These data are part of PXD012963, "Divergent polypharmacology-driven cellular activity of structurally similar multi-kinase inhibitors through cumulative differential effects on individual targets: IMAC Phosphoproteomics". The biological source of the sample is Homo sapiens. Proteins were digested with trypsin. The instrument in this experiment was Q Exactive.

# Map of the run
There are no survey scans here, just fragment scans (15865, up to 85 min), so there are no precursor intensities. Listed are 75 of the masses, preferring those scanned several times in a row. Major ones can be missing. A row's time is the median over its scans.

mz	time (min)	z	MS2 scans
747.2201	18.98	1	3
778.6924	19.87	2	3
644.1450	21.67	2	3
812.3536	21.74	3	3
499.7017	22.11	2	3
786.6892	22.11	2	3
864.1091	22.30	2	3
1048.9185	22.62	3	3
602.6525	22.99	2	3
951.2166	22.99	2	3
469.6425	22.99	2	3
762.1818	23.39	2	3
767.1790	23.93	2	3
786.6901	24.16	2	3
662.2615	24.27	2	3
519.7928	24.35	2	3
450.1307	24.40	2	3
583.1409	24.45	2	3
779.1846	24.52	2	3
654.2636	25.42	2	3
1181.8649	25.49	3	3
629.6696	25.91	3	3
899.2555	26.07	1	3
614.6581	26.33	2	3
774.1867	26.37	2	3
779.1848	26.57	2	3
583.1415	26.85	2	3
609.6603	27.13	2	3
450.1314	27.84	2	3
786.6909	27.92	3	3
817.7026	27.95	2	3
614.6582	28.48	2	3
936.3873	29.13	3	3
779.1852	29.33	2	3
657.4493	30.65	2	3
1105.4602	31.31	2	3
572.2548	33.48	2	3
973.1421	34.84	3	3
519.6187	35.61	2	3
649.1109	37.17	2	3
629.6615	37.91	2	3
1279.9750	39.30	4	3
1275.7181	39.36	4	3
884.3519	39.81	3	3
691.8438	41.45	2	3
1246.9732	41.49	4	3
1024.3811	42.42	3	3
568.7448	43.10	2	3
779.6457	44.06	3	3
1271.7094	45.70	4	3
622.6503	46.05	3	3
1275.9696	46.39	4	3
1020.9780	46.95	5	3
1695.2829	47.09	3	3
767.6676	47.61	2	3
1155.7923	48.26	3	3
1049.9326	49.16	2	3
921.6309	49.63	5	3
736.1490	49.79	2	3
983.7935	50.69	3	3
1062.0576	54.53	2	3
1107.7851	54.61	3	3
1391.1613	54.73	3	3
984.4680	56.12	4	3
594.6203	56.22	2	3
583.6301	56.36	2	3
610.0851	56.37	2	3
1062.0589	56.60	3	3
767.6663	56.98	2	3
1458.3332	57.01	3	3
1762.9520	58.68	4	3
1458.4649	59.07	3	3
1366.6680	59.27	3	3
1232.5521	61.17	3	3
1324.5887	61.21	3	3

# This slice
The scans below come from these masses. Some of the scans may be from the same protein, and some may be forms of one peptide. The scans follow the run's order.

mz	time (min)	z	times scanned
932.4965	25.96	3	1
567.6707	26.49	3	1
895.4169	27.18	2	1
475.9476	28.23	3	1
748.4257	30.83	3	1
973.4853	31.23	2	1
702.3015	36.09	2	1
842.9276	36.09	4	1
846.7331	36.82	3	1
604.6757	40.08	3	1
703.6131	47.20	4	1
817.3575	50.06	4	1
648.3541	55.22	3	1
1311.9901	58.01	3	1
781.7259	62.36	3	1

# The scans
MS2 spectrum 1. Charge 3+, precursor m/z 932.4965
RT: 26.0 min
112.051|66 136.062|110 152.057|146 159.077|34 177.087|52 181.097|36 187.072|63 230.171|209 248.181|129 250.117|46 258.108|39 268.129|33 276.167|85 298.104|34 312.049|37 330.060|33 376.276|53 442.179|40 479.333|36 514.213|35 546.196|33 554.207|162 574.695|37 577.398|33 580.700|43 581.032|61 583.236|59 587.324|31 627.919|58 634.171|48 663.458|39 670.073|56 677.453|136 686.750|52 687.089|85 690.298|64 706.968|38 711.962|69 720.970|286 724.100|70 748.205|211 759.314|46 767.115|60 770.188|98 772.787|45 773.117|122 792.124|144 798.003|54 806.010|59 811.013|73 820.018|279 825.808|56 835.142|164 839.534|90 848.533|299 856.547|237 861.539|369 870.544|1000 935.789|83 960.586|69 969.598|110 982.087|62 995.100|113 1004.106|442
Best match: (tmt)-ITRK(tmt)PVTVSPTTPTS(ph)PTEGEAS as its M+1 isotope (tentative); or (tmt)-ITRK(tmt)PVTVSPTT(ph)PTSPTEGEAS as its M+1 isotope (speculative); or (tmt)-ITRK(tmt)PVTVS(ph)PTTPTSPTEGEAS as its M+1 isotope (speculative)
Positional isomers that this scan does not fully resolve.
Protein: Cytoplasmic dynein 1 light intermediate chain 1 (DYNC1LI1, Q9Y6G9), if the peptide is right
Assignments for the first candidate: 870.544 -> b12^2, 1004.106 -> b15-H3PO4^2, 861.539 -> b12-H2O^2, 720.970 -> b9^2, 820.018 -> b11^2, 230.171 -> intact tag, 677.453 -> b8^2, 969.598 -> b14^2, 811.013 -> b11-H2O^2, 711.962 -> b9-H2O^2, 960.586 -> b14-H2O^2, 690.298 -> y7, 187.072 -> int. EG, 627.919 -> b7^2, 177.087 -> y2, 759.314 -> y8-H3PO4, 258.108 -> int. GEA, 479.333 -> b4^2, 514.213 -> int. PTEGE, 159.077 -> y2-H2O, 577.398 -> b6^2

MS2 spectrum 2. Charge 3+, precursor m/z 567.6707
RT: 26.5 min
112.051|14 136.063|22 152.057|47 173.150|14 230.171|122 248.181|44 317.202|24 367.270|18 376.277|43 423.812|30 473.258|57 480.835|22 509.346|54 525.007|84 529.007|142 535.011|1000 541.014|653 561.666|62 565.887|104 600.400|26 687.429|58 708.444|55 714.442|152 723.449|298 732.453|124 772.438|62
Best match: (tmt)-SSS(ph)LGNLK(tmt)K(tmt) (fair); or (tmt)-SS(ph)SLGNLK(tmt)K(tmt) (speculative)
Positional isomers that this scan does not fully resolve.
Protein: Liprin-beta-1 (PPFIBP1, Q86W92)
Assignments for the first candidate: 535.011 -> p-H3PO4^3, 230.171 -> intact tag, 565.887 -> y6^2, 561.666 -> p-H2O^3, 473.258 -> b3-H3PO4, 509.346 -> y5^2, 376.277 -> y1, 423.812 -> y3^2, 600.400 -> y7-H3PO4^2, 317.202 -> b1, 480.835 -> y4^2, 367.270 -> y2^2

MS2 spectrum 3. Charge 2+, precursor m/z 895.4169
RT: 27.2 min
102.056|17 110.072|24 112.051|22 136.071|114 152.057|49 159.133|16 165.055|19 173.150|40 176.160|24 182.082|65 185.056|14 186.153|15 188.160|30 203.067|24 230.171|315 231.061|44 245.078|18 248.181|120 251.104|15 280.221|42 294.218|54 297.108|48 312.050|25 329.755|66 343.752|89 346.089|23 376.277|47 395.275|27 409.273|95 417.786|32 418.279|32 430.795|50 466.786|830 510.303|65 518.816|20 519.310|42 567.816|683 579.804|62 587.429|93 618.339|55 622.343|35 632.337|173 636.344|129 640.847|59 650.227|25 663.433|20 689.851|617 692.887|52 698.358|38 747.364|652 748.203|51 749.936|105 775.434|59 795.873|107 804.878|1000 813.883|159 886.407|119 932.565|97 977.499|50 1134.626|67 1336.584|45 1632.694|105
Best match: (tmt)-K(tmt)VMDSDEDDDY (firm)
Protein: Programmed cell death protein 5 (PDCD5, O14737)
Assignments: 804.878 -> b10^2, 567.816 -> b6^2, 747.364 -> b9^2, 689.851 -> b8^2, 230.171 -> intact tag, 632.337 -> b7^2, 886.407 -> p-H2O^2, 795.873 -> b10-H2O^2, 932.565 -> b4, 587.429 -> b1, 1134.626 -> b6, 182.082 -> y1, 510.303 -> b5^2, 297.108 -> y2, 231.061 -> int. DD, 203.067 -> int. DS, 346.089 -> int. DDD, 245.078 -> int. DE, 102.056 -> imm E, 185.056 -> int. DS-H2O

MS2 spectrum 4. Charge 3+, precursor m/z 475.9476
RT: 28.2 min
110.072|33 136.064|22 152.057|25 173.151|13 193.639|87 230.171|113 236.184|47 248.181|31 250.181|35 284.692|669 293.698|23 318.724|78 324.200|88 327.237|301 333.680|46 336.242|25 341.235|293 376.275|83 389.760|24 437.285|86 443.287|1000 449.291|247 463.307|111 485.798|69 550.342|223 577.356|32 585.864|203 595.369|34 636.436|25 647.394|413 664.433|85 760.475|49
Best match: (tmt)-RLS(ph)LPSSK(tmt) (firm)
Protein: Holliday junction recognition protein (HJURP, Q8NCD3)
Assignments: 443.287 -> p-H3PO4^3, 284.692 -> b3-H3PO4^2, 647.394 -> y4, 341.235 -> b4-H3PO4^2, 550.342 -> y3, 230.171 -> intact tag, 463.307 -> y2, 324.200 -> y4^2, 193.639 -> b1^2, 376.275 -> y1, 760.475 -> y5, 333.680 -> b3^2, 250.181 -> b2^2, 389.760 -> b5-H3PO4^2

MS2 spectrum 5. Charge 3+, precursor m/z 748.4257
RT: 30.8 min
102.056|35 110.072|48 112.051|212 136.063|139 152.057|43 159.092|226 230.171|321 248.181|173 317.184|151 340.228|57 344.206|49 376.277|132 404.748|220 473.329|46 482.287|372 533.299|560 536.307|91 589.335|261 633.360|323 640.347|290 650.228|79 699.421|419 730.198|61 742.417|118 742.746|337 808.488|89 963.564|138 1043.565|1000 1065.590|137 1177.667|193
Best match: (tmt)-NK(tmt)FDVDAADEK(tmt)FR as its M+1 isotope (fair)
Protein: 5'-3' exoribonuclease 2 (XRN2, Q9H0D6), if the peptide is right
Assignments: 533.299 -> y7^2, 482.287 -> b4^2, 742.746 -> p-NH3^3 13C, 230.171 -> intact tag, 640.347 -> y9^2, 589.335 -> b6^2, 404.748 -> y4^2, 1177.667 -> b6, 963.564 -> b4, 1065.590 -> y7, 742.417 -> p-NH3^3, 808.488 -> y4, 340.228 -> y3^2, 102.056 -> imm E

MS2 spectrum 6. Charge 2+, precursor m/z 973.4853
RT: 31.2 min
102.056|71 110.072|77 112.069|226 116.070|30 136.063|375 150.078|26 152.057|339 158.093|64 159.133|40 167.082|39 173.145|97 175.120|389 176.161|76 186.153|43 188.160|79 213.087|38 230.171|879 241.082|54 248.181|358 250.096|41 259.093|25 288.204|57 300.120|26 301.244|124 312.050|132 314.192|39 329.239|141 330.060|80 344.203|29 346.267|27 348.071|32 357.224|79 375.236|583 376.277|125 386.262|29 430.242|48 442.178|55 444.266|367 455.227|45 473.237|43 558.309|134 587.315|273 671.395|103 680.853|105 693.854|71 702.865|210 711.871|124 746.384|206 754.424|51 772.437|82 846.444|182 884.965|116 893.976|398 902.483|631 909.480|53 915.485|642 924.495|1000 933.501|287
Best match: (tmt)-VDNLTYRTS(ph)PDSLR (fair); or (tmt)-VDNLTYRT(ph)SPDSLR (speculative)
Positional isomers that this scan does not fully resolve.
Protein: Serine/arginine-rich splicing factor 8 (SRSF8, Q9BRL6)
Assignments for the first candidate: 924.495 -> p-H3PO4^2, 230.171 -> intact tag, 375.236 -> y3, 175.120 -> y1, 444.266 -> b2, 587.315 -> y5, 702.865 -> y12-H3PO4^2, 329.239 -> b1, 558.309 -> b3, 301.244 -> a1, 671.395 -> b4, 772.437 -> b5, 357.224 -> y3-H2O, 158.093 -> y1-NH3, 288.204 -> y2, 754.424 -> b5-H2O, 473.237 -> y4-NH3, 300.120 -> int. PDS

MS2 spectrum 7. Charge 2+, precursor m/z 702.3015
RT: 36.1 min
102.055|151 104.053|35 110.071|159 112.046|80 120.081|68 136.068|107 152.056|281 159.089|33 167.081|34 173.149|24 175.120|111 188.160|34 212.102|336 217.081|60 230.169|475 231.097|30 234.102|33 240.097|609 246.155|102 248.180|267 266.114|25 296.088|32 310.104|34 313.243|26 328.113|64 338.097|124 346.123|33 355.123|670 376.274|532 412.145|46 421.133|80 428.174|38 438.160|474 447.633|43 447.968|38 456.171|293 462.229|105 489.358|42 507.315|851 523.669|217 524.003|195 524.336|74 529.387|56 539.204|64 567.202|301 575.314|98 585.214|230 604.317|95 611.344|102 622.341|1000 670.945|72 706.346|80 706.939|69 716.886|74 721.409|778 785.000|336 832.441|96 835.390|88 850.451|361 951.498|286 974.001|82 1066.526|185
Best match: (ac)-S(ph)QDTEVDMK(tmt) (firm)
Protein: Amino acid transporter heavy chain SLC3A2 (SLC3A2, P08195)
Assignments: 622.341 -> y3, 507.315 -> y2, 721.409 -> y4, 355.123 -> b3-H3PO4, 240.097 -> b2-H3PO4, 376.274 -> y1, 230.169 -> intact tag, 850.451 -> y5, 456.171 -> b4-H3PO4, 951.498 -> y6, 585.214 -> b5-H3PO4, 1066.526 -> y7, 102.055 -> imm E, 832.441 -> y5-H2O, 328.113 -> int. DTE-H2O, 217.081 -> int. DT, 104.053 -> imm M, 346.123 -> int. DTE, 231.097 -> int. TE

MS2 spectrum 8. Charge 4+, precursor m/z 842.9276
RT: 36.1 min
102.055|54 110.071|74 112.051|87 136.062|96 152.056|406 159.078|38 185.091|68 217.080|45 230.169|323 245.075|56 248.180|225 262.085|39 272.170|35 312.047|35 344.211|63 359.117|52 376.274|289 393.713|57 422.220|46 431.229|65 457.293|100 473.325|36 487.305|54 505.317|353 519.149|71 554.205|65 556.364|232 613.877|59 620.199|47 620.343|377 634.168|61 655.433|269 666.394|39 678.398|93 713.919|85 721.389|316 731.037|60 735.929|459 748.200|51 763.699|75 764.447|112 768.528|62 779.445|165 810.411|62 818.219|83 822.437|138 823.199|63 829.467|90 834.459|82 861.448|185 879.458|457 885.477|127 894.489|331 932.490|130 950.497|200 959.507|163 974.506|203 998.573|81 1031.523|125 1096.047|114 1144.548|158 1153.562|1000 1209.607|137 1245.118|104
Best match: (tmt)-NIVVIDDDK(tmt)SETC(cam)NEDLAGTTDEK(tmt) (firm)
Protein: ETS-related transcription factor Elf-2 (ELF2, Q15723)
Assignments: 1153.562 -> b16^2, 735.929 -> b9^2, 879.458 -> y6, 620.343 -> y3, 505.317 -> y2, 894.489 -> b12^2, 230.169 -> intact tag, 721.389 -> y4, 376.274 -> y1, 655.433 -> b4, 556.364 -> b3, 974.506 -> b13^2, 950.497 -> y7, 861.448 -> y6-H2O, 779.445 -> b10^2, 1144.548 -> b16-H2O^2, 822.437 -> y5, 932.490 -> y7-H2O, 885.477 -> b12-H2O^2, 1031.523 -> b14^2, 1096.047 -> b15^2, 457.293 -> b2, 998.573 -> b7, 519.149 -> int. C(cam)NED, 431.229 -> y6-H2O^2, 344.211 -> b1, 245.075 -> int. ED, 102.055 -> imm E, 487.305 -> y2-H2O, 359.117 -> int. NED, 217.080 -> int. SE, 262.085 -> int. TC(cam)

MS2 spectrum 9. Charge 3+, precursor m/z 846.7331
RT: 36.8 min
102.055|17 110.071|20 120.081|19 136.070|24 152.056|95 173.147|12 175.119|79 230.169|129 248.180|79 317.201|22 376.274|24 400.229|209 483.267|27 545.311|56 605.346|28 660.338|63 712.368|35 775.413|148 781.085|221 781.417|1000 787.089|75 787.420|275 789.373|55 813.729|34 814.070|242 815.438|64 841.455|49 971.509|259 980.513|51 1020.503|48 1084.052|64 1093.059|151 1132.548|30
Best match: (tmt)-SIDDEITEAK(tmt)S(ph)GTAT(ph)PQR as its M+1 isotope (good); or (tmt)-SIDDEIT(ph)EAK(tmt)SGTAT(ph)PQR as its M+1 isotope (speculative)
Positional isomers that this scan does not fully resolve.
Protein: 5'-AMP-activated protein kinase catalytic subunit alpha-1 (PRKAA1, Q13131)
Assignments for the first candidate: 400.229 -> y3, 230.169 -> intact tag, 175.119 -> y1, 815.438 -> b11-H3PO4^2, 660.338 -> b4, 545.311 -> b3, 789.373 -> b5, 1020.503 -> b15-H3PO4^2, 712.368 -> y7-H3PO4, 1132.548 -> b8, 483.267 -> y4-H3PO4, 317.201 -> b1, 102.055 -> imm E

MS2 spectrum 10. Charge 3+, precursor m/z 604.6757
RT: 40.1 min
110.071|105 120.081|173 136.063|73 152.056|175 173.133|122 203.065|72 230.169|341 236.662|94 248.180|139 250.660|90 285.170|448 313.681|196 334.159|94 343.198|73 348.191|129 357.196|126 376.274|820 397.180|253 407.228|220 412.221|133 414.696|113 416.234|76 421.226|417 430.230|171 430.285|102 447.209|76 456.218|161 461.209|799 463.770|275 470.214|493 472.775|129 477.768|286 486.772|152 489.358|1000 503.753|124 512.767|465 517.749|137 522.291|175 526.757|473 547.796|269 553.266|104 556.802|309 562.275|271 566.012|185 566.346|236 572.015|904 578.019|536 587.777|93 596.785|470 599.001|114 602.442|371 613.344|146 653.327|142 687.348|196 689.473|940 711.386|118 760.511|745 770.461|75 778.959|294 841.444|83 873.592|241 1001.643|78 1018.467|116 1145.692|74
Best match: (tmt)-RNS(ph)GSQLASLLK(tmt) (firm)
Protein: NAD(+) hydrolase SARM1 (SARM1, Q6SZW1)
Assignments: 489.358 -> y2, 689.473 -> y4, 572.015 -> p-H3PO4^3, 376.274 -> y1, 461.209 -> b6-H2O^2, 760.511 -> y5, 470.214 -> b6^2, 526.757 -> b7^2, 596.785 -> b9-H2O^2, 285.170 -> b3-H3PO4^2, 421.226 -> b6-H3PO4^2, 602.442 -> y3, 230.169 -> intact tag, 556.802 -> b9-H3PO4^2, 477.768 -> b7-H3PO4^2, 562.275 -> b8^2, 397.180 -> b5-H2O^2, 873.592 -> y6, 313.681 -> b4-H3PO4^2, 613.344 -> b10-H3PO4^2, 653.327 -> b10-H2O^2, 517.749 -> b7-H2O^2, 357.196 -> b5-H3PO4^2, 599.001 -> p-NH3^3, 553.266 -> b8-H2O^2, 334.159 -> b3^2, 250.660 -> b2^2, 841.444 -> b6-H3PO4, 1001.643 -> y7

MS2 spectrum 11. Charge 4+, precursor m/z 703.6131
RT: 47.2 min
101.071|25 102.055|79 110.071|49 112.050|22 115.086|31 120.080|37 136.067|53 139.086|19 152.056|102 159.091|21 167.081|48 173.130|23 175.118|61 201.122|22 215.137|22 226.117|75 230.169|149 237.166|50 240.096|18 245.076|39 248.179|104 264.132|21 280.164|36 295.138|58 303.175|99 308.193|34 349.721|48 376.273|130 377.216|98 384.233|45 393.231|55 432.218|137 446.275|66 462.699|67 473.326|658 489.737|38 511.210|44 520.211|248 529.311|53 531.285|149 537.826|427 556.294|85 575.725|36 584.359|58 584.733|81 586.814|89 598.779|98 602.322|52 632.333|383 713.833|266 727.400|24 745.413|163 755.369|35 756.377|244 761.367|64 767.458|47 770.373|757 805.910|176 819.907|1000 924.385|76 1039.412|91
Best match: (tmt)-MESMNRPYTSLVPPLS(ph)PQPK(tmt) as its M+1 isotope (good)
Protein: Ras-associated and pleckstrin homology domains-containing protein 1 (RAPH1, Q70E73)
Assignments: 819.907 -> b12^2, 770.373 -> b11^2, 473.326 -> y2, 537.826 -> y8-H3PO4^2, 713.833 -> b10^2, 230.169 -> intact tag, 376.273 -> y1, 586.814 -> y8^2, 102.055 -> imm E, 226.117 -> int. PQ, 761.367 -> b11-H2O^2, 584.359 -> y3-NH3, 237.166 -> y2^2, 349.721 -> y4^2, 767.458 -> y5-H3PO4, 384.233 -> y5-H3PO4^2, 489.737 -> b6^2, 308.193 -> int. PPL, 101.071 -> imm Q, 727.400 -> y11-H2O^2, 201.122 -> int. SL

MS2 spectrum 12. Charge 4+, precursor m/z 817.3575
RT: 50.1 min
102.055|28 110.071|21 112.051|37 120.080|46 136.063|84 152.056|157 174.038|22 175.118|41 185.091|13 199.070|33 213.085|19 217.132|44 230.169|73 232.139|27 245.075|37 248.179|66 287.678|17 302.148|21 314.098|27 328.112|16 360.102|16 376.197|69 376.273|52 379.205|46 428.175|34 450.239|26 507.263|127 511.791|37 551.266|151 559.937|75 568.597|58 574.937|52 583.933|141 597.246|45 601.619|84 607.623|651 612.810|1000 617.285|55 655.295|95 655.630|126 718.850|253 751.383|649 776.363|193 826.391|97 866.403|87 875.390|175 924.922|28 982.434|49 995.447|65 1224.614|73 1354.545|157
Best match: (tmt)-STRPFSGFDPDDM(ox)DVDEDEDPFGAFGR (firm)
Protein: DnaJ homolog subfamily B member 5 (DNAJB5, O75953)
Assignments: 612.810 -> b9^2, 751.383 -> y7, 718.850 -> b11^2, 776.363 -> b12^2, 1354.545 -> y12, 507.263 -> y5, 866.403 -> y8, 230.169 -> intact tag, 1224.614 -> b9, 376.197 -> y7^2, 995.447 -> y9, 120.080 -> imm F, 379.205 -> y3, 175.118 -> y1, 245.075 -> int. DE, 102.055 -> imm E, 232.139 -> y2, 450.239 -> y4, 302.148 -> int. PFG, 213.085 -> int. DP, 287.678 -> b3^2, 360.102 -> int. DED, 328.112 -> int. DPD, 185.091 -> int. DP-CO

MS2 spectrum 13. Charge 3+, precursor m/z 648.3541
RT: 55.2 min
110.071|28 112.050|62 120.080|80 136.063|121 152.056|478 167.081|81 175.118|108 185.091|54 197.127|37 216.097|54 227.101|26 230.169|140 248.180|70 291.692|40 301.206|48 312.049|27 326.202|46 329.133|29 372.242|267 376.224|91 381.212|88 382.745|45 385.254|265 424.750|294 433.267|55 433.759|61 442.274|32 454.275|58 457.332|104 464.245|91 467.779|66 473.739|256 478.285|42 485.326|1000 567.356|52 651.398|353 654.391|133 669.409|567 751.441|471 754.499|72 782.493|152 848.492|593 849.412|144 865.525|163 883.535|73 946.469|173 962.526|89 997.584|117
Best match: (tmt)-AALPSLTNPPSLS(ph)PIR (firm)
Protein: Huntingtin (HTT, P42858)
Assignments: 485.326 -> b3, 848.492 -> y8-H3PO4, 669.409 -> b5, 751.441 -> y7-H3PO4, 651.398 -> b5-H2O, 424.750 -> y8-H3PO4^2, 372.242 -> b2, 385.254 -> y3, 473.739 -> y8^2, 946.469 -> y8, 865.525 -> b7-H2O, 782.493 -> b6, 849.412 -> y7, 230.169 -> intact tag, 654.391 -> y6-H3PO4, 997.584 -> b8, 175.118 -> y1, 457.332 -> a3, 376.224 -> y7-H3PO4^2, 167.081 -> int. PS-H2O, 883.535 -> b7, 754.499 -> a6, 454.275 -> y4-H3PO4, 185.091 -> int. PS, 216.097 -> int. TN, 567.356 -> y5-H3PO4, 301.206 -> b1

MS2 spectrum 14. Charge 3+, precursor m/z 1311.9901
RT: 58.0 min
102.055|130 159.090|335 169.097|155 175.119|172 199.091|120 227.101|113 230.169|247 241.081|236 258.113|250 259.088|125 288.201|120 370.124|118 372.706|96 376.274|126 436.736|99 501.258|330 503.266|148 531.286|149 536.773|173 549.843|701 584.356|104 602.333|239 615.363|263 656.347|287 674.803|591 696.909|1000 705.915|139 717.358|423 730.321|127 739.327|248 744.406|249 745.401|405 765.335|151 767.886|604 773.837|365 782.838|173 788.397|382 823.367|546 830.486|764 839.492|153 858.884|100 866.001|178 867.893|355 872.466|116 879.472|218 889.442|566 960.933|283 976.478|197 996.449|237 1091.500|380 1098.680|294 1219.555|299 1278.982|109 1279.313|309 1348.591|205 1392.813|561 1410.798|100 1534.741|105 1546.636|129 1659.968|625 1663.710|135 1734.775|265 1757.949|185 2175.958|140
Best match: (tmt)-SGEVDATSDQEESVAWALAPAVPQS(ph)PLK(tmt)NELR as its M+1 isotope (firm)
Protein: Holliday junction recognition protein (HJURP, Q8NCD3)
Assignments: 696.909 -> y10-H3PO4^2, 830.486 -> y13-H3PO4^2, 549.843 -> y7^2, 1659.968 -> y13-H3PO4, 889.442 -> b7, 1392.813 -> y10-H3PO4, 717.358 -> b5, 788.397 -> b6, 1091.500 -> b9, 159.090 -> imm W, 1279.313 -> p-H3PO4^3 13C, 1219.555 -> b10, 1098.680 -> y7, 1734.775 -> b15, 230.169 -> intact tag, 602.333 -> b4, 879.472 -> y13^2, 1348.591 -> b11, 976.478 -> b8, 1757.949 -> y13, 866.001 -> y14-H3PO4^2, 175.119 -> y1, 169.097 -> int. AP, 531.286 -> y4, 503.266 -> b3, 102.055 -> imm E, 288.201 -> y2, 1278.982 -> p-H3PO4^3, 584.356 -> y8-H3PO4^2

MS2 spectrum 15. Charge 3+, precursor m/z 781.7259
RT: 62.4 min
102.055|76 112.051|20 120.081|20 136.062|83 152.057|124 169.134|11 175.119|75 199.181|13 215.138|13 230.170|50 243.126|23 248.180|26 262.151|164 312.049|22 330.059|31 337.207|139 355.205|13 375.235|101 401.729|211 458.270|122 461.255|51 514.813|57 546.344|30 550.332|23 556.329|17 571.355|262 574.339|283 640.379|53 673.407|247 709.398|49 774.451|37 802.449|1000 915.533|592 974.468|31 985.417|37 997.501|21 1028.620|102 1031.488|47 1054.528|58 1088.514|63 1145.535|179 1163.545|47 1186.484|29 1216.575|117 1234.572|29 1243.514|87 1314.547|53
Best match: (tmt)-SGSIVELIAGGGSSC(cam)S(ph)PVLSR as its M+1 isotope (firm)
Protein: Huntingtin (HTT, P42858)
Assignments: 802.449 -> b6, 915.533 -> b7, 574.339 -> b4, 571.355 -> y5, 673.407 -> b5, 1145.535 -> y12-H3PO4, 262.151 -> y2, 1216.575 -> y13-H3PO4, 1028.620 -> b8, 375.235 -> y3, 1243.514 -> y12, 102.055 -> imm E, 175.119 -> y1, 1088.514 -> y11-H3PO4, 640.379 -> y6-H3PO4, 1314.547 -> y13, 461.255 -> b3, 230.170 -> intact tag, 1031.488 -> y10-H3PO4, 774.451 -> a6, 985.417 -> y8, 974.468 -> y9-H3PO4, 546.344 -> a4, 1186.484 -> y11, 556.329 -> b4-H2O

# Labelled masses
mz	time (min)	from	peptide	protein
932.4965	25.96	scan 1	(tmt)-ITRK(tmt)PVTVSPTTPTS(ph)PTEGEAS as its M+1 isotope (uncertain)	DYNC1LI1, if the peptide is right
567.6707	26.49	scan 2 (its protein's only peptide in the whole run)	(tmt)-SSS(ph)LGNLK(tmt)K(tmt) (site uncertain)	PPFIBP1 (rests on one peptide)
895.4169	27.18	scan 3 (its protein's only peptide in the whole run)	(tmt)-K(tmt)VMDSDEDDDY	PDCD5 (rests on one peptide)
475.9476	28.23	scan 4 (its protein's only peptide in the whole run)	(tmt)-RLS(ph)LPSSK(tmt)	HJURP (rests on one peptide)
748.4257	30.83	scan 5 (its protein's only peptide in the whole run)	(tmt)-NK(tmt)FDVDAADEK(tmt)FR as its M+1 isotope (uncertain)	XRN2, if the peptide is right (rests on one peptide)
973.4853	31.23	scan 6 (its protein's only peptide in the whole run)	(tmt)-VDNLTYRTS(ph)PDSLR (site uncertain)	SRSF8 (rests on one peptide)
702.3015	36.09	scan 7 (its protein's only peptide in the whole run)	(ac)-S(ph)QDTEVDMK(tmt)	SLC3A2 (rests on one peptide)
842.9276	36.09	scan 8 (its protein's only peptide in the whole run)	(tmt)-NIVVIDDDK(tmt)SETC(cam)NEDLAGTTDEK(tmt)	ELF2 (rests on one peptide)
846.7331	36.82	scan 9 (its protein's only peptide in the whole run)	(tmt)-SIDDEITEAK(tmt)S(ph)GTAT(ph)PQR as its M+1 isotope (site uncertain)	PRKAA1 (rests on one peptide)
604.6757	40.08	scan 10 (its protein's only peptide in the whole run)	(tmt)-RNS(ph)GSQLASLLK(tmt)	SARM1 (rests on one peptide)
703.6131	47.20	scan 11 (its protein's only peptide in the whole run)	(tmt)-MESMNRPYTSLVPPLS(ph)PQPK(tmt) as its M+1 isotope	RAPH1 (rests on one peptide)
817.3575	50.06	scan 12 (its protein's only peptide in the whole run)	(tmt)-STRPFSGFDPDDM(ox)DVDEDEDPFGAFGR	DNAJB5 (rests on one peptide)
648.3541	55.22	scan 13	(tmt)-AALPSLTNPPSLS(ph)PIR	HTT
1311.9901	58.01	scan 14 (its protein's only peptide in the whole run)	(tmt)-SGEVDATSDQEESVAWALAPAVPQS(ph)PLK(tmt)NELR as its M+1 isotope	HJURP (rests on one peptide)
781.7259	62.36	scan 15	(tmt)-SGSIVELIAGGGSSC(cam)S(ph)PVLSR as its M+1 isotope	HTT

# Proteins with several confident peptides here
- Scans 4 and 14: 2 peptides of Holliday junction recognition protein (HJURP, Q8NCD3). These scans cover residues 116-147 and 484-491 of its 748 residues.
- Scans 13 and 15: 2 peptides of Huntingtin (HTT, P42858). These scans cover residues 417-437 and 1167-1182 of its 3142 residues.